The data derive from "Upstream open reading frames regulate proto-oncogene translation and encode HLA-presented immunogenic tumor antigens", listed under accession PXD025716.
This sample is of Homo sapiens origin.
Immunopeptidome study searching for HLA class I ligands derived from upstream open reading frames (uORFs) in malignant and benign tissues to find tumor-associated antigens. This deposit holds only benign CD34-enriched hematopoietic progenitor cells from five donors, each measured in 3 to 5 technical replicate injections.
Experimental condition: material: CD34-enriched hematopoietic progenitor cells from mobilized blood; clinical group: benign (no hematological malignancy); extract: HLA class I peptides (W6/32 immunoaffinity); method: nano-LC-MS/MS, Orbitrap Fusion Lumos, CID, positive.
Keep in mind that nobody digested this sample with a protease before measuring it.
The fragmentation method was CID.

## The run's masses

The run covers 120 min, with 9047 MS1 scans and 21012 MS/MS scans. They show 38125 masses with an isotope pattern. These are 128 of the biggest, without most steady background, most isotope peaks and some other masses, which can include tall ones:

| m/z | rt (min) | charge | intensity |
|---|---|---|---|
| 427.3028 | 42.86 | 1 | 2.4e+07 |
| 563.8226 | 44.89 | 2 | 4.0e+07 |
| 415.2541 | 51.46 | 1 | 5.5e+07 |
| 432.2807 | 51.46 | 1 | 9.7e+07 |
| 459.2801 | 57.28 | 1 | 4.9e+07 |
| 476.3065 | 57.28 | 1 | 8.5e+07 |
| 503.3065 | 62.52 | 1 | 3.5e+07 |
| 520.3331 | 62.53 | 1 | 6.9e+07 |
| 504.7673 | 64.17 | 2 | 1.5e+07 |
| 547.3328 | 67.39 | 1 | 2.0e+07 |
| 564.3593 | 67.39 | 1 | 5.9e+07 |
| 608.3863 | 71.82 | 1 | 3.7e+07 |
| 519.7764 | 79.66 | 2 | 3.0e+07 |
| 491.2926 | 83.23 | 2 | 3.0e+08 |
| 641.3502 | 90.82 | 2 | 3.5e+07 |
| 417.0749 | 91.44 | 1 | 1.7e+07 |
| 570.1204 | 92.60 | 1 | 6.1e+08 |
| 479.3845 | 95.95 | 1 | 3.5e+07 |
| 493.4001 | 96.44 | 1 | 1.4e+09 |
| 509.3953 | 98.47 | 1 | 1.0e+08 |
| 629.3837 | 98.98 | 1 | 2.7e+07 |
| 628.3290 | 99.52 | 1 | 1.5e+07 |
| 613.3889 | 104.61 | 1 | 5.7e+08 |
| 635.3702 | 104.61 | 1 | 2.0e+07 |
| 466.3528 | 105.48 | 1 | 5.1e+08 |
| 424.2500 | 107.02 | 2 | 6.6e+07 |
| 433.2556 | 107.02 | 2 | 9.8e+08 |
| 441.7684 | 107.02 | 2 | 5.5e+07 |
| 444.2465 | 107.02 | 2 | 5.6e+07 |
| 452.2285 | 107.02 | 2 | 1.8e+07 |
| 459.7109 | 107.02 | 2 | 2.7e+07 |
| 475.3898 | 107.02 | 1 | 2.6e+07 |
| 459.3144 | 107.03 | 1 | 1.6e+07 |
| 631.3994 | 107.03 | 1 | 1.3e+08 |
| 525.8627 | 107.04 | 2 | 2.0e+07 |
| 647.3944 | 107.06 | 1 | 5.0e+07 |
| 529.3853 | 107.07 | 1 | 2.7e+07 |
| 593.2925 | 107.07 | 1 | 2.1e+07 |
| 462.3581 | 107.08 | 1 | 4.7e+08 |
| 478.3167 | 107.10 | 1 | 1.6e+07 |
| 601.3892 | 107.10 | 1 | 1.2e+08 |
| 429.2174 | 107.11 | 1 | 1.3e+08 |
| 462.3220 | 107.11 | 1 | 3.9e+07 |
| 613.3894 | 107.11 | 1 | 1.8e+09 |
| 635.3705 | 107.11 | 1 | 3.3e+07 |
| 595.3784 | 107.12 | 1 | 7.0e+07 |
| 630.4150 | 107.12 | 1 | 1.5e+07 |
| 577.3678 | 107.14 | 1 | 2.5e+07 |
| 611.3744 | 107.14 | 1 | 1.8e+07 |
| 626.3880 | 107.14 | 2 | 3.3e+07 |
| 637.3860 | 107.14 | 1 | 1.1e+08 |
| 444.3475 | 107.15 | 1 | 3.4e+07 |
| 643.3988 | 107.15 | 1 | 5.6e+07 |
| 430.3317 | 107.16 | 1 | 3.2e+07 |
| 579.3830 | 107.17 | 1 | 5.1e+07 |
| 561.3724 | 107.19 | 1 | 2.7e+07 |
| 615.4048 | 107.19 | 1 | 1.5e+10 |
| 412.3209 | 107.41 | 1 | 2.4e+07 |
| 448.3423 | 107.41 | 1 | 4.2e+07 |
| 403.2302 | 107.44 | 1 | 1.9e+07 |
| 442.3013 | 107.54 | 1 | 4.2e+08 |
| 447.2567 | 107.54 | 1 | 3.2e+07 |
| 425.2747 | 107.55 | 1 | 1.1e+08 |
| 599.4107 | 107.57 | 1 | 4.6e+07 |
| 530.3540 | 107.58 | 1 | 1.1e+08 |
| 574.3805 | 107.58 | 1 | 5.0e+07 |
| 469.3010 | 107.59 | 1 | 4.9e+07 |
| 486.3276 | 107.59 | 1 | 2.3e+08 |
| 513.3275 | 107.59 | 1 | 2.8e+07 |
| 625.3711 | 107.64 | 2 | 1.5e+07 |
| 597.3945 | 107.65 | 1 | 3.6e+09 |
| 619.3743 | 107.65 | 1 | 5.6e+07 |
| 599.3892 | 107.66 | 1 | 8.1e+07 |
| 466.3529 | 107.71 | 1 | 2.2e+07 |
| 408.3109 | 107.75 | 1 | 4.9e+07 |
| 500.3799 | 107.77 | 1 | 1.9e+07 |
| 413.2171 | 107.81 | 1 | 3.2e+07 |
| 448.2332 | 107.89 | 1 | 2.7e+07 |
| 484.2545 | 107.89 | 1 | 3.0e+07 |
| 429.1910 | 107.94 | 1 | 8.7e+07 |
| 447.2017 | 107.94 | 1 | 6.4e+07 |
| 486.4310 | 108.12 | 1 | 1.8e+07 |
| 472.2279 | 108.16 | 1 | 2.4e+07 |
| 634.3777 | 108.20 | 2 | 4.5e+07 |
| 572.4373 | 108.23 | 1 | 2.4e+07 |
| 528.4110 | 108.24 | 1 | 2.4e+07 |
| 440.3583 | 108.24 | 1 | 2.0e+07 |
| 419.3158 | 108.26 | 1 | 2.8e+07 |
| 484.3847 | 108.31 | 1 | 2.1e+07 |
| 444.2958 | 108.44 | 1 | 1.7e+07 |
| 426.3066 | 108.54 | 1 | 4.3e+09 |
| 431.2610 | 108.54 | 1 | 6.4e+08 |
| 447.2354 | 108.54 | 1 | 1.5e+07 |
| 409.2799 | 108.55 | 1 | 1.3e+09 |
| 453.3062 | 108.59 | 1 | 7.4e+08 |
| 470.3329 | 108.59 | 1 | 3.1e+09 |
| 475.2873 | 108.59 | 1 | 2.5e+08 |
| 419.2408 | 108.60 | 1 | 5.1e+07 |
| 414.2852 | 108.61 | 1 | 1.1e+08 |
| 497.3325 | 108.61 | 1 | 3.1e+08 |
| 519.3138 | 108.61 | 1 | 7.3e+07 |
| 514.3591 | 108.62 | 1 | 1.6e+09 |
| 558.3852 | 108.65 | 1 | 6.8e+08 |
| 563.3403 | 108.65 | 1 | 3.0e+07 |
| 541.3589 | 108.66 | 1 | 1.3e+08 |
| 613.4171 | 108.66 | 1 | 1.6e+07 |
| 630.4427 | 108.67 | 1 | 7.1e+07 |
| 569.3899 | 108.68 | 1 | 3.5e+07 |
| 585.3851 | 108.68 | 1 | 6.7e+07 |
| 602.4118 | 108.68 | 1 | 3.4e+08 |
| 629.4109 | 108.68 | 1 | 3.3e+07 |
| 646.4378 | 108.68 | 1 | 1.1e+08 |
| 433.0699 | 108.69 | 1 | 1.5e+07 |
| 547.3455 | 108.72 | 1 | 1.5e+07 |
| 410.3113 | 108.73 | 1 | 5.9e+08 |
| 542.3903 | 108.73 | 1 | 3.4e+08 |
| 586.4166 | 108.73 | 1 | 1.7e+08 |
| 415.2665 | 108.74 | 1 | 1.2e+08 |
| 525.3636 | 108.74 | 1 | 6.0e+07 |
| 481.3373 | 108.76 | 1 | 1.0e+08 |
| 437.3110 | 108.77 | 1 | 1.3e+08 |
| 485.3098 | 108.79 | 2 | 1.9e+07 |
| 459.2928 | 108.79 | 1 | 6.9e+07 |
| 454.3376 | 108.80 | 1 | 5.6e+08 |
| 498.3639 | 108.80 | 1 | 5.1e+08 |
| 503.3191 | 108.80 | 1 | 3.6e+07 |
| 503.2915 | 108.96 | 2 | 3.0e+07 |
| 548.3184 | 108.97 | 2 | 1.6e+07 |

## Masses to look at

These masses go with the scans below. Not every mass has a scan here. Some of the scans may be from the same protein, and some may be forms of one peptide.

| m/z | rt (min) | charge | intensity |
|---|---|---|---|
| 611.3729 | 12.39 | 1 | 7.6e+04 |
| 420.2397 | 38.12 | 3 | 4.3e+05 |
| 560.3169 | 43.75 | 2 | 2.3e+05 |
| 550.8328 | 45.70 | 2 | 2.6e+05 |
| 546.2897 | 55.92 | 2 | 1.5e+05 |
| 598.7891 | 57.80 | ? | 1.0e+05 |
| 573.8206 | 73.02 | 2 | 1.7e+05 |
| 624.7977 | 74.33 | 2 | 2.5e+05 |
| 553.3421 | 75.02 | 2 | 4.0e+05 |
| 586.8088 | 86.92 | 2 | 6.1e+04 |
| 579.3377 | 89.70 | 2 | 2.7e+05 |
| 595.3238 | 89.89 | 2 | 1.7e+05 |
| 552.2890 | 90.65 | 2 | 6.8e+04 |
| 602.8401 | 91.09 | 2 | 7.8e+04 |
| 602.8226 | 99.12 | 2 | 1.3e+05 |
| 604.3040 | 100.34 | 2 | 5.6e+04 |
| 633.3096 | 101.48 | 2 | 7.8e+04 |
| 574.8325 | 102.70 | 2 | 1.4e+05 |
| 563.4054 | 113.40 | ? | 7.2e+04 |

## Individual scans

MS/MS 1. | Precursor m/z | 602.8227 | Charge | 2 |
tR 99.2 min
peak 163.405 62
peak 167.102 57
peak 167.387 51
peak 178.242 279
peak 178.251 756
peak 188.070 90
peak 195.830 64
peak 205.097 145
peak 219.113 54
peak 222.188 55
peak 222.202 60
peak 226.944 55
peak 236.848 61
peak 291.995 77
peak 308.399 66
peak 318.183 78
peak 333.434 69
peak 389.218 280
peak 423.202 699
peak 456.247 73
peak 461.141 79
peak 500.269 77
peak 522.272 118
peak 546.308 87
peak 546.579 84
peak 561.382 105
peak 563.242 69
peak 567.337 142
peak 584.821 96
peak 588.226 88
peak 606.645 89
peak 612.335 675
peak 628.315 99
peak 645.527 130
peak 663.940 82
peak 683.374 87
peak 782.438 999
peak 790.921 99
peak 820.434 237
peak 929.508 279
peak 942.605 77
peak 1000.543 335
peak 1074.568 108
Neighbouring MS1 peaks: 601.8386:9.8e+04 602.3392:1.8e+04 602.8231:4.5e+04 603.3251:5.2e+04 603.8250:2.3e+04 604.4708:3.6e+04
Peak annotations:
y1 205.097
y3 423.202
y4 522.272
y8 820.434
b5 456.247
b7 612.335
b8 683.374
b9 782.438
b10 929.508
b11 1000.543
int. FA 219.113
int. AVF 318.183
int. AVFA 389.218
Call: ALAEAGVAVFAW
Conf.: confident, 99%

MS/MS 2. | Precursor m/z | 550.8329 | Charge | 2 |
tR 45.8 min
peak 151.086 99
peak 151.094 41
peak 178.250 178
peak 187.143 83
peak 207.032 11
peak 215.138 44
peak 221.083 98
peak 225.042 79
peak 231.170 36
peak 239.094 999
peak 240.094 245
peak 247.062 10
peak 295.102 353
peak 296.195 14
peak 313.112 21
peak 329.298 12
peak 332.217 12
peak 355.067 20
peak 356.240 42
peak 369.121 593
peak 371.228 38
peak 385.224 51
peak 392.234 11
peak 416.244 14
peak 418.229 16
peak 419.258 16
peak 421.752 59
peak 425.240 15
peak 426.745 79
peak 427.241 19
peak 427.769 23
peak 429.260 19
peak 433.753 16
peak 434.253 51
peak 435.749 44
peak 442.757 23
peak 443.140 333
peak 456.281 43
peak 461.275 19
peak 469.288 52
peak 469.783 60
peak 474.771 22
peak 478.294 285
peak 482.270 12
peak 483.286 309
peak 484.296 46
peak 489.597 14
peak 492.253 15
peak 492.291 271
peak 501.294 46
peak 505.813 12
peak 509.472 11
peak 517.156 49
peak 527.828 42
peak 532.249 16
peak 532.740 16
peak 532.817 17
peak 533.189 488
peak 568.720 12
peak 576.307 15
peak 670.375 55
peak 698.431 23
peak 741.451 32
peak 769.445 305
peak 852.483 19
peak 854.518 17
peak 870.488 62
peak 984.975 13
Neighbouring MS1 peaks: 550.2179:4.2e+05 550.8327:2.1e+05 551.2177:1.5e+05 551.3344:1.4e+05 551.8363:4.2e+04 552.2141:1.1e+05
Peak annotations:
y2 231.170
y3 332.217
b3 356.240
b4 484.296
b5 670.375
b6 769.445
b6^2 385.224
b7 870.488
b7^2 435.749
b8^2 492.291
b7-18 852.483
b7-18^2 426.745
b8-18^2 483.286
a6 741.451
Call: RAKQWVTLV
Conf.: confident, 99%

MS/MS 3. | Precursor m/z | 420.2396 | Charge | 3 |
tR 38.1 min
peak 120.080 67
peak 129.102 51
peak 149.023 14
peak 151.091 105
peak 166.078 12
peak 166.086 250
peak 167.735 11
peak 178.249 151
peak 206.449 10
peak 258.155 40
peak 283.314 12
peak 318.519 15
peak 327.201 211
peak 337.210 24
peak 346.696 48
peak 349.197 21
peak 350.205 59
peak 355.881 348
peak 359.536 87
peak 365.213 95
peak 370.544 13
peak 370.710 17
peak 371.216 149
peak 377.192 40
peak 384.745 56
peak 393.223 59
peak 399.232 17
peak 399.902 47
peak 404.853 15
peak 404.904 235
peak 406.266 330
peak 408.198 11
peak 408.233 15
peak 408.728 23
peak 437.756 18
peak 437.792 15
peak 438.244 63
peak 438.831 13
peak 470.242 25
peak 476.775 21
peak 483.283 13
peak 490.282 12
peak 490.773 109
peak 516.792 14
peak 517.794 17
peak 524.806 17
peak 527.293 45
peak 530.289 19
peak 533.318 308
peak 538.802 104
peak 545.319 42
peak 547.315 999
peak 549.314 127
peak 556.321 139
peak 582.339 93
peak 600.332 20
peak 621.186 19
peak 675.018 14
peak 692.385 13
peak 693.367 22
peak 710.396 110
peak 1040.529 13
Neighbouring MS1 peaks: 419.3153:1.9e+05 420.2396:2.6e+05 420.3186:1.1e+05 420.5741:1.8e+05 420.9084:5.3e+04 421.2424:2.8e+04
Peak annotations:
y1 166.086
y4 582.339
y5 710.396
b2 258.155
b4 549.314
b7^2 490.773
b8^2 547.315
y5-17 693.367
b6-18^2 408.233
b6-17^2 408.728
b8-17^2 538.802
a3 393.223
int. QRFL 545.319
imm. F 120.080
Call: RTYKQRFLF
Conf.: confident, 99%

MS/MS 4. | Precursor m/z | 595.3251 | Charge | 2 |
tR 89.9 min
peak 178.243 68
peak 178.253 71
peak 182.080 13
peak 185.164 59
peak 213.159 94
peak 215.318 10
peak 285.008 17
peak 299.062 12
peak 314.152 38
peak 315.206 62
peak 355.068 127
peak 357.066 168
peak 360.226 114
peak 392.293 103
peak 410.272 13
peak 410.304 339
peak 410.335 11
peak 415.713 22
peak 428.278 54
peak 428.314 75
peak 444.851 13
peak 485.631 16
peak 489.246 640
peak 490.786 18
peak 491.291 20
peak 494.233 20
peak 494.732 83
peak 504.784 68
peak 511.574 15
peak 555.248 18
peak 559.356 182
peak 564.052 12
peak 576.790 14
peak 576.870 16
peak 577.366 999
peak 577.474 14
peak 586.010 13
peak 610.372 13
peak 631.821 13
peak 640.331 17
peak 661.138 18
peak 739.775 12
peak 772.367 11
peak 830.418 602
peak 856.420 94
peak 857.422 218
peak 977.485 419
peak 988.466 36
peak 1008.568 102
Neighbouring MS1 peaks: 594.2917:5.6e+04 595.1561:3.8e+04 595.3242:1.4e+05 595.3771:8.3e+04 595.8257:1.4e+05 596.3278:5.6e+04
Peak annotations:
y1 182.080
y6 830.418
y6^2 415.713
y7 977.485
y7^2 489.246
b2 213.159
b3 360.226
b8 1008.568
b8^2 504.784
a2 185.164
Call: LVFPFRTFY
Conf.: likely, 70%
Close rivals: other [unlikely, 30%]

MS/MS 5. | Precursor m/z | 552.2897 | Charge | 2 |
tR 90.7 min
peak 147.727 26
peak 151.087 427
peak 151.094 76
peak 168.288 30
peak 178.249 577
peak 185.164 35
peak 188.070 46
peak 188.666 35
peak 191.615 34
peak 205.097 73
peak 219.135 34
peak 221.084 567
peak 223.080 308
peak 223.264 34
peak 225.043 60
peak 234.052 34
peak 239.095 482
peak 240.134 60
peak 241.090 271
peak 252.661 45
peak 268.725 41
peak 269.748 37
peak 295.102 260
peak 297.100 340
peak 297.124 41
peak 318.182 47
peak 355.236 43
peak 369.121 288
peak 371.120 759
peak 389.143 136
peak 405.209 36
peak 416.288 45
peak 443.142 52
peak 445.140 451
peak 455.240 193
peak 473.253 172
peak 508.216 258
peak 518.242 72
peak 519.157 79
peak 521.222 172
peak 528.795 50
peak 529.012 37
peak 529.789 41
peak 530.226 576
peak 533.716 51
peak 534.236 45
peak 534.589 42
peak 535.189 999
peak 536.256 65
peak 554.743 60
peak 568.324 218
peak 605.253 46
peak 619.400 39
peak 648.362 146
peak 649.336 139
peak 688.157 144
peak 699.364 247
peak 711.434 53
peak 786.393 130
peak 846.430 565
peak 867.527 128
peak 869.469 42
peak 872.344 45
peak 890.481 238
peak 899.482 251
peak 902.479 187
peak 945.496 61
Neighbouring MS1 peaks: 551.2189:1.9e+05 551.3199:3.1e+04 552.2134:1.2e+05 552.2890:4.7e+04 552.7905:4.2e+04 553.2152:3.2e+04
Peak annotations:
y1 205.097
y2 318.182
y3 455.240
y4 568.324
y5 699.364
y6 846.430
y7 945.496
y7^2 473.253
b4 405.209
b5 536.256
b6 649.336
b7 786.393
b8 899.482
b3-18 240.134
b5-18 518.242
Call: ASVFMLHIW
Conf.: confident, 99%

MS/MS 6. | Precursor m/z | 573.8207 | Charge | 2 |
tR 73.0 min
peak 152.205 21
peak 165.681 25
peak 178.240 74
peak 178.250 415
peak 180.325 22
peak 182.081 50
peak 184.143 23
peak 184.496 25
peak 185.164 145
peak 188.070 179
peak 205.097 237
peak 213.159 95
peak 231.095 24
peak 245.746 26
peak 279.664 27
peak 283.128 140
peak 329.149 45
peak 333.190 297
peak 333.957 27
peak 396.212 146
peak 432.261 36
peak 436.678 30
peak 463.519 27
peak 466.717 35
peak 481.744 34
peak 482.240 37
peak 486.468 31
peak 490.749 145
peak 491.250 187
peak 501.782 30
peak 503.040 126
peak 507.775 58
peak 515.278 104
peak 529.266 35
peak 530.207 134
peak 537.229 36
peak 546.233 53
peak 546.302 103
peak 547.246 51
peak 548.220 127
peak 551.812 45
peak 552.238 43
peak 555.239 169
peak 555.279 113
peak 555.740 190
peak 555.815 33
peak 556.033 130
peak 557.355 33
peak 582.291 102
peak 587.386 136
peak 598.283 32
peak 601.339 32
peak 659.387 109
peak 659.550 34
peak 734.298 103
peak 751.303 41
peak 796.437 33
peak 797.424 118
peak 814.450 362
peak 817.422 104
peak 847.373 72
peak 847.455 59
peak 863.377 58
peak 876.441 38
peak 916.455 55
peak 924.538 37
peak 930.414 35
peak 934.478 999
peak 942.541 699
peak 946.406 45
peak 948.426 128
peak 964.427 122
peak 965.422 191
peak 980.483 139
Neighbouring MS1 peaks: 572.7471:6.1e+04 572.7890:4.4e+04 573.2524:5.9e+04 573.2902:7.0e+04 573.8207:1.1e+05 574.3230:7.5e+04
Peak annotations:
y1 205.097
y2 333.190
y3 432.261
y4 546.302
y5 659.387
y7 847.455
y8 934.478
b2 213.159
b6 601.339
b8 814.450
b9 942.541
b8-18 796.437
b8-17 797.424
b9-18 924.538
a2 185.164
Call: IVSGMLNVKW
Conf.: confident, 99%

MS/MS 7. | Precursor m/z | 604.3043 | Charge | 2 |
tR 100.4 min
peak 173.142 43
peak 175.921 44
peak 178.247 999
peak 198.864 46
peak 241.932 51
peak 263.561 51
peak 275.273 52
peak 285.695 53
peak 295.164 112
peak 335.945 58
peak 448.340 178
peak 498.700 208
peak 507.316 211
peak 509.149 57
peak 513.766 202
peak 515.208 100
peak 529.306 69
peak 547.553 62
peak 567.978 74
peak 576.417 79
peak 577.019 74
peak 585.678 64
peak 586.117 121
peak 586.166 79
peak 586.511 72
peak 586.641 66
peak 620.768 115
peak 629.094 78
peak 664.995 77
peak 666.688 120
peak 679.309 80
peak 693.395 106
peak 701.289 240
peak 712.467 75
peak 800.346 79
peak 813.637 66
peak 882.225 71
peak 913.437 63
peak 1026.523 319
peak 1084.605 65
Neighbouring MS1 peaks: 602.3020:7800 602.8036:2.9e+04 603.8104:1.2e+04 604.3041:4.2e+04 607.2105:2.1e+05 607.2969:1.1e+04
Peak annotations:
y2 295.164
y4 507.316
y5 693.395
b6 515.208
b7 701.289
b9 913.437
b10 1026.523
Call: EADGAAWVLLY
Conf.: confident, 99%

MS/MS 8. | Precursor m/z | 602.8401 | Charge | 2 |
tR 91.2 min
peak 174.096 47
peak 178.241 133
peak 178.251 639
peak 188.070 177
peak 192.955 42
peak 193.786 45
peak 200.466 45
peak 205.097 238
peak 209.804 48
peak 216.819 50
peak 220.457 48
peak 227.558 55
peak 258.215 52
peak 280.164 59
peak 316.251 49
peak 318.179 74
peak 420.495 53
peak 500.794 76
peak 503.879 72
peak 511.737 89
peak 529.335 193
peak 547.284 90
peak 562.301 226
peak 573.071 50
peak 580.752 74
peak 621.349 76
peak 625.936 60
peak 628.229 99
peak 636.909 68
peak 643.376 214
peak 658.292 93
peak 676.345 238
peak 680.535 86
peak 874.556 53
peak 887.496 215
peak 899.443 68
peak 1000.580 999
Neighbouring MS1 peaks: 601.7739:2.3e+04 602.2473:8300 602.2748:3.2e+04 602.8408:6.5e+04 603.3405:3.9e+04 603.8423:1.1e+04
Peak annotations:
y1 205.097
y2 318.179
y4 562.301
y5 676.345
b5 529.335
b6 643.376
b8 887.496
b9 1000.580
b9^2 500.794
Call: KSLSLNPFLW
Conf.: probable, 90%

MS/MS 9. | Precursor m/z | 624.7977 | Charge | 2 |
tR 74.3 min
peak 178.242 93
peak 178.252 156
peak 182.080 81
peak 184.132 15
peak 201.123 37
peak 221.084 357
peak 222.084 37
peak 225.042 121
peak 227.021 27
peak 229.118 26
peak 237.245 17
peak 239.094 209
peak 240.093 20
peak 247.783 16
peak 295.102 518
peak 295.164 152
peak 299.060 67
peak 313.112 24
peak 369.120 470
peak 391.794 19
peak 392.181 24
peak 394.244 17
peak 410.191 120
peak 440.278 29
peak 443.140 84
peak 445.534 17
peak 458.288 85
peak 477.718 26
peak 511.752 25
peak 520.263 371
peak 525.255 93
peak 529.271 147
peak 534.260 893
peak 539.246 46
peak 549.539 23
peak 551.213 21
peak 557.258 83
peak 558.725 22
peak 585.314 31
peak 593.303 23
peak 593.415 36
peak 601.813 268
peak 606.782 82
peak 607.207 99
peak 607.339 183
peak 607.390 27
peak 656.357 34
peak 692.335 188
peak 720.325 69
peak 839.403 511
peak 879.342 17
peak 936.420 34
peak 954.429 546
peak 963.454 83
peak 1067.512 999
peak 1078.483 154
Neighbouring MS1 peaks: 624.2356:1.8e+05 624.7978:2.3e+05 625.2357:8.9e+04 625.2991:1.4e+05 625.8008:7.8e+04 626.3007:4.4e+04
Peak annotations:
y1 182.080
y2 295.164
y3 410.191
y4 557.258
y5 720.325
y7 963.454
y8 1078.483
b5 529.271
b6 692.335
b7 839.403
b8 954.429
b8^2 477.718
b9 1067.512
b9^2 534.260
y3-18 392.181
y4-18 539.246
b8-18 936.420
b9-18^2 525.255
int. ID-28 201.123
int. ID 229.118
Call: GIDSRYFDLY
Conf.: confident, 99%

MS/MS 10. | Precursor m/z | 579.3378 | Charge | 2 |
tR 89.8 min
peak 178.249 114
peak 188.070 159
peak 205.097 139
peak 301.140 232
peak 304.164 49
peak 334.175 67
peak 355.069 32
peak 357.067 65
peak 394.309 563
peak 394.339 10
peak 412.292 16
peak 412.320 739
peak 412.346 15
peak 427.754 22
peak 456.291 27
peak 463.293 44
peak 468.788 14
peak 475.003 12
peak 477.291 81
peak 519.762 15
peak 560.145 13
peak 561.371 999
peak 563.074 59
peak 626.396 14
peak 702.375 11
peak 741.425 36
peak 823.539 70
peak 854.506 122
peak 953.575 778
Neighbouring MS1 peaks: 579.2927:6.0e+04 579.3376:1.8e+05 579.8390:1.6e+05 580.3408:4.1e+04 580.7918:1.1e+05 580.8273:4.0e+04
Peak annotations:
y1 205.097
y2 304.164
y6 702.375
b4 456.291
b6 626.396
b7 741.425
b8 854.506
b8^2 427.754
b9 953.575
b9^2 477.291
Call: VSLRLGDLVW
Conf.: confident, 99%

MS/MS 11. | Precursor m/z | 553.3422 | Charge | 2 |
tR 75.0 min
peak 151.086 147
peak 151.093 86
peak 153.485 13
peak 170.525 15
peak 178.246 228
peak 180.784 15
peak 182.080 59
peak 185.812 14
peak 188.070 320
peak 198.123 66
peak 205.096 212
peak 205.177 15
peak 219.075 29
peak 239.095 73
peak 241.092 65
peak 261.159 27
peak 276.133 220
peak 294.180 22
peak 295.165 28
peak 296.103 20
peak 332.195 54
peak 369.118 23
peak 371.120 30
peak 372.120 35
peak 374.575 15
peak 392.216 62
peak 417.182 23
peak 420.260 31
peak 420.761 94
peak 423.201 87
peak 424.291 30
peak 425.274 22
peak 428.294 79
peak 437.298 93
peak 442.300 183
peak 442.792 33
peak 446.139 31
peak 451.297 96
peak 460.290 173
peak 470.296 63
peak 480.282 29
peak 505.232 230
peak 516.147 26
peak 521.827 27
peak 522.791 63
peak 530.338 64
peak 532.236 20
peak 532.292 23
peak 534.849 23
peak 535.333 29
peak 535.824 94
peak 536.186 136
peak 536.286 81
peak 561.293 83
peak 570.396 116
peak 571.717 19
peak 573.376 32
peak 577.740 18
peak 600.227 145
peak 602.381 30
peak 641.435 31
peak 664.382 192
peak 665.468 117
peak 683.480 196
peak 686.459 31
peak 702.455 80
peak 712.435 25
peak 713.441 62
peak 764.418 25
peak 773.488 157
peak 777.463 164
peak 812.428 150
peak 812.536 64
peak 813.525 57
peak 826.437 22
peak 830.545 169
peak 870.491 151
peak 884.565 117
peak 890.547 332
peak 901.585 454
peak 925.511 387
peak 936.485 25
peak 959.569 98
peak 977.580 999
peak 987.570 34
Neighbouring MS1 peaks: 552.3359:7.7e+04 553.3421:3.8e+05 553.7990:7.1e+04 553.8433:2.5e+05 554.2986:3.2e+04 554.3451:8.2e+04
Peak annotations:
y1 205.096
y2 276.133
y3 423.201
y4 536.286
y5 664.382
y6 777.463
y7 890.547
y8 977.580
b4 442.300
b5 570.396
b6 683.480
b7 830.545
b8 901.585
b8^2 451.297
y8-18 959.569
b2-18 198.123
b4-18 424.291
b4-17 425.274
b6-18 665.468
b7-18 812.536
b7-17 813.525
b8-17 884.565
int. IF 261.159
int. IFA 332.195
int. KIFA 460.290
Call: KSLLKIFAW
Conf.: confident, 99%

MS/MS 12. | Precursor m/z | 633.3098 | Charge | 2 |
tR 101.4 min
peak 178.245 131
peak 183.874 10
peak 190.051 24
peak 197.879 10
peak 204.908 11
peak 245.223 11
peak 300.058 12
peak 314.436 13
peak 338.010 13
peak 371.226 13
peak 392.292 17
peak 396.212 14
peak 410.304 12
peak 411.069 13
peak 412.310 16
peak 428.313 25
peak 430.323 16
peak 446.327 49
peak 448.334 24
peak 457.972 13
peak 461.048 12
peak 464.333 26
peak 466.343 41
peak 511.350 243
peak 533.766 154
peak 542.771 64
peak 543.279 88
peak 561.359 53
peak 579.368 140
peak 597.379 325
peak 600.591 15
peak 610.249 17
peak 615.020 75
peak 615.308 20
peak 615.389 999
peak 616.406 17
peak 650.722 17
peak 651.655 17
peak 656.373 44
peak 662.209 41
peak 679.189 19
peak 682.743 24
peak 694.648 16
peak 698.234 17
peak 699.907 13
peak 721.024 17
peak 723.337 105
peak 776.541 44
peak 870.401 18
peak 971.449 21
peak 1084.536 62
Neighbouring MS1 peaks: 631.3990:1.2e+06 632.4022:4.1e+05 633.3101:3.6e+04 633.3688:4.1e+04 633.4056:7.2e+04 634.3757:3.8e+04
Peak annotations:
y3 396.212
y4 543.279
b5 610.249
b6 723.337
b7 870.401
b8 971.449
b9 1084.536
Call: FM(+15.99)DTVIFTLY
Conf.: probable, 90%

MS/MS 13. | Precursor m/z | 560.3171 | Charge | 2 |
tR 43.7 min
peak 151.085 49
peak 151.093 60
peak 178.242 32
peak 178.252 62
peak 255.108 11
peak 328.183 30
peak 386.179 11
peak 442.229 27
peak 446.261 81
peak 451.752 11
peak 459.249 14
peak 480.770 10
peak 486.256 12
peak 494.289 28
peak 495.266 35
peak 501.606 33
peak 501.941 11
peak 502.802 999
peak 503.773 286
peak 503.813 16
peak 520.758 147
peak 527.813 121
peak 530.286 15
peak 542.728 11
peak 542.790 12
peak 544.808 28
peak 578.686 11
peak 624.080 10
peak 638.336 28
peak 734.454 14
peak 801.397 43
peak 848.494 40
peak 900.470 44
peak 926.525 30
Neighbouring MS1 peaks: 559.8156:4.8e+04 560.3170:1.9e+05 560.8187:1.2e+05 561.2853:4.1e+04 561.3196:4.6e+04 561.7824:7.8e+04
Peak annotations:
y6 734.454
y7 848.494
y8^2 502.802
b3 386.179
b5^2 328.183
b7^2 459.249
y8-17^2 494.289
b2-17 255.108
b5-17 638.336
b6-17 801.397
b7-17 900.470
b8-17^2 486.256
Call: DRNIRYVAL
Conf.: confident, 99%

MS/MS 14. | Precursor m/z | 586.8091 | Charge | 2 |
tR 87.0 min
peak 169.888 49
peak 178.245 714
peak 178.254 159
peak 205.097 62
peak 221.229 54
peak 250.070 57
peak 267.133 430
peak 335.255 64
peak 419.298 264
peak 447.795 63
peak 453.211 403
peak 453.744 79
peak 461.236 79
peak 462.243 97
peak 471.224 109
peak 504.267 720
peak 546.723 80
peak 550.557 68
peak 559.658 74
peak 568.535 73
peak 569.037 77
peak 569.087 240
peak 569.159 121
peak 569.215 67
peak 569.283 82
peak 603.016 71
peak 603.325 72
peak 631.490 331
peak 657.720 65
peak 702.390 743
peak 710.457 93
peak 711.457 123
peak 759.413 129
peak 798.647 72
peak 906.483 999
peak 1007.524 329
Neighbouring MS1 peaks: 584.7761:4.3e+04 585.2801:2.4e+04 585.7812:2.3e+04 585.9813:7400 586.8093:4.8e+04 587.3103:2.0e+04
Peak annotations:
y2 267.133
y4 471.224
b5 603.325
b6 702.390
b7 759.413
b8 906.483
b8^2 453.744
b9 1007.524
b9^2 504.267
y4-18 453.211
int. GF 205.097
Call: RIFDAVGFTF
Conf.: confident, 98%

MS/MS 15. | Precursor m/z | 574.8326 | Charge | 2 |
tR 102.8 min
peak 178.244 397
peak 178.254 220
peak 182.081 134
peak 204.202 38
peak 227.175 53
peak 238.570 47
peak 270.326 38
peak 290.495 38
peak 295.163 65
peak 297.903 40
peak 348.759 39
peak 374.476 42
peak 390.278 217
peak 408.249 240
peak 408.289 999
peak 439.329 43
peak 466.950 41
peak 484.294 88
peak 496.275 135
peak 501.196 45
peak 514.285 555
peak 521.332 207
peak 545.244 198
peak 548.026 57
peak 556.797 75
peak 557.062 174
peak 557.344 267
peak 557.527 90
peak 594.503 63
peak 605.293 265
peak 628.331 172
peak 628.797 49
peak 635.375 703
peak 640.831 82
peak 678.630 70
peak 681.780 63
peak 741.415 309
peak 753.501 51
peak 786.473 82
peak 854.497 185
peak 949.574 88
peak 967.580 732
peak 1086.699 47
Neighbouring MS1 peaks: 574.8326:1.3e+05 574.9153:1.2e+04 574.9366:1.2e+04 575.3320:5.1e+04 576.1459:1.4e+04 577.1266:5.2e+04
Peak annotations:
y1 182.081
y2 295.163
y3 408.249
y4 521.332
y5 635.375
b5 514.285
b6 628.331
b7 741.415
b8 854.497
b9 967.580
b5-18 496.275
b9-18 949.574
int. IL 227.175
Call: ALDTINILLY
Conf.: confident, 99%

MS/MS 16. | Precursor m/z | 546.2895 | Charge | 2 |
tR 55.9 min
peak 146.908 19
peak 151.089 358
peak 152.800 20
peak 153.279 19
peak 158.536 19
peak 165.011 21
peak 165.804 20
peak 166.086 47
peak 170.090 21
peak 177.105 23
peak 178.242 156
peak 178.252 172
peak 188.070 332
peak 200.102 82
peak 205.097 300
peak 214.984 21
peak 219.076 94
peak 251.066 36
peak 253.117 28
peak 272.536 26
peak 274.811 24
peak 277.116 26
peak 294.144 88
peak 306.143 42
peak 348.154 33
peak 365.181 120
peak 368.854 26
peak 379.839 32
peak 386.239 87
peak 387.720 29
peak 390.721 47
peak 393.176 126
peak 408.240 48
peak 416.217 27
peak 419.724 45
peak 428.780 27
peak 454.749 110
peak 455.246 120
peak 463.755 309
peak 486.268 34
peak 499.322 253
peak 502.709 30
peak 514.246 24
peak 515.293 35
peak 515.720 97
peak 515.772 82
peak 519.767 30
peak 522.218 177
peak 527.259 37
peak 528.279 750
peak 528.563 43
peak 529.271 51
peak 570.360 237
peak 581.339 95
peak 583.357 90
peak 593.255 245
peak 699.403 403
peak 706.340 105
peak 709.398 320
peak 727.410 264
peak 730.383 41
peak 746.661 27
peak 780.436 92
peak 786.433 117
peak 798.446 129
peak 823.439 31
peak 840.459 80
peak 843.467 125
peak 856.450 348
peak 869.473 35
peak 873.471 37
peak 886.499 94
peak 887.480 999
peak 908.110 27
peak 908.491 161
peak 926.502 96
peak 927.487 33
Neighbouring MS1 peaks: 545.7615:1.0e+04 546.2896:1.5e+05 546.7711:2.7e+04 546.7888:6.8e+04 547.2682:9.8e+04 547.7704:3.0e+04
Peak annotations:
y1 205.097
y2 306.143
y3 393.176
y4 522.218
y5 593.255
y6 706.340
b4 386.239
b5 499.322
b6 570.360
b7 699.403
b8 786.433
b9 887.480
b9-18 869.473
Call: KSGLLAESTW
Conf.: confident, 99%
Looks chimeric with: ESLRIQAQF [z=2] - y1 166.086, y2 294.144, y3 365.181, b4 486.268, b6 727.410, b7 798.446, b8 926.502

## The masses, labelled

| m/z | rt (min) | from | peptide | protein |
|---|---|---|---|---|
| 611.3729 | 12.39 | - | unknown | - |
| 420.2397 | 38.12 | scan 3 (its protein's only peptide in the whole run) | RTYKQRFLF | PHTF1 (rests on one peptide) |
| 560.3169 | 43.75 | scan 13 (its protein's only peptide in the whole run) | DRNIRYVAL | AP1G2 (rests on one peptide) |
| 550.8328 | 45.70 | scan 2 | RAKQWVTLV | IQGAP2 |
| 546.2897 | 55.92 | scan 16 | KSGLLAESTW | ARID1A (or a close relative) |
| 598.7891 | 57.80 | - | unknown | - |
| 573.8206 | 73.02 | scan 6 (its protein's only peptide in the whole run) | IVSGMLNVKW | SSR2 (rests on one peptide) |
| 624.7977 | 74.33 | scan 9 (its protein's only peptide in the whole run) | GIDSRYFDLY | DENND4A (rests on one peptide) |
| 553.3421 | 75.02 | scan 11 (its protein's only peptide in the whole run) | KSLLKIFAW | GPAT4 (rests on one peptide) |
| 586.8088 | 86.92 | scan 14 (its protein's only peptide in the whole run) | RIFDAVGFTF | NCDN (rests on one peptide) |
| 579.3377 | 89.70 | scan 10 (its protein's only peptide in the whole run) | VSLRLGDLVW | GLYR1 (rests on one peptide) |
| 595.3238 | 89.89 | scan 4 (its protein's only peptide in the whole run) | LVFPFRTFY (uncertain) | DAPP1, if the peptide is right (rests on one peptide) |
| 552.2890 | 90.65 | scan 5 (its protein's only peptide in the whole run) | ASVFMLHIW | SEC61B (rests on one peptide) |
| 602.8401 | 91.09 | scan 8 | KSLSLNPFLW | CDC27 |
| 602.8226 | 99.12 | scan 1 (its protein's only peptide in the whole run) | ALAEAGVAVFAW | AHCYL1 (rests on one peptide) |
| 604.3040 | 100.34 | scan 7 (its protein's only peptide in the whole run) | EADGAAWVLLY | PDCD7 (rests on one peptide) |
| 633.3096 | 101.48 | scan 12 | FM(+15.99)DTVIFTLY | IQGAP2 |
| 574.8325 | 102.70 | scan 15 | ALDTINILLY | ARID1A (or a close relative) |
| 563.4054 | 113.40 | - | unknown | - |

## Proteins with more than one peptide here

- Scans 2 and 12: 2 peptides of Ras GTPase-activating-like protein IQGAP2 (IQGAP2, Q13576). These scans cover residues 534-542 and 914-923 of its 1575 residues.
- Scans 15 and 16: 2 peptides of AT-rich interactive domain-containing protein 1A (ARID1A, O14497). These scans cover residues 1677-1696 of its 2285 residues. Each could also come from a close relative.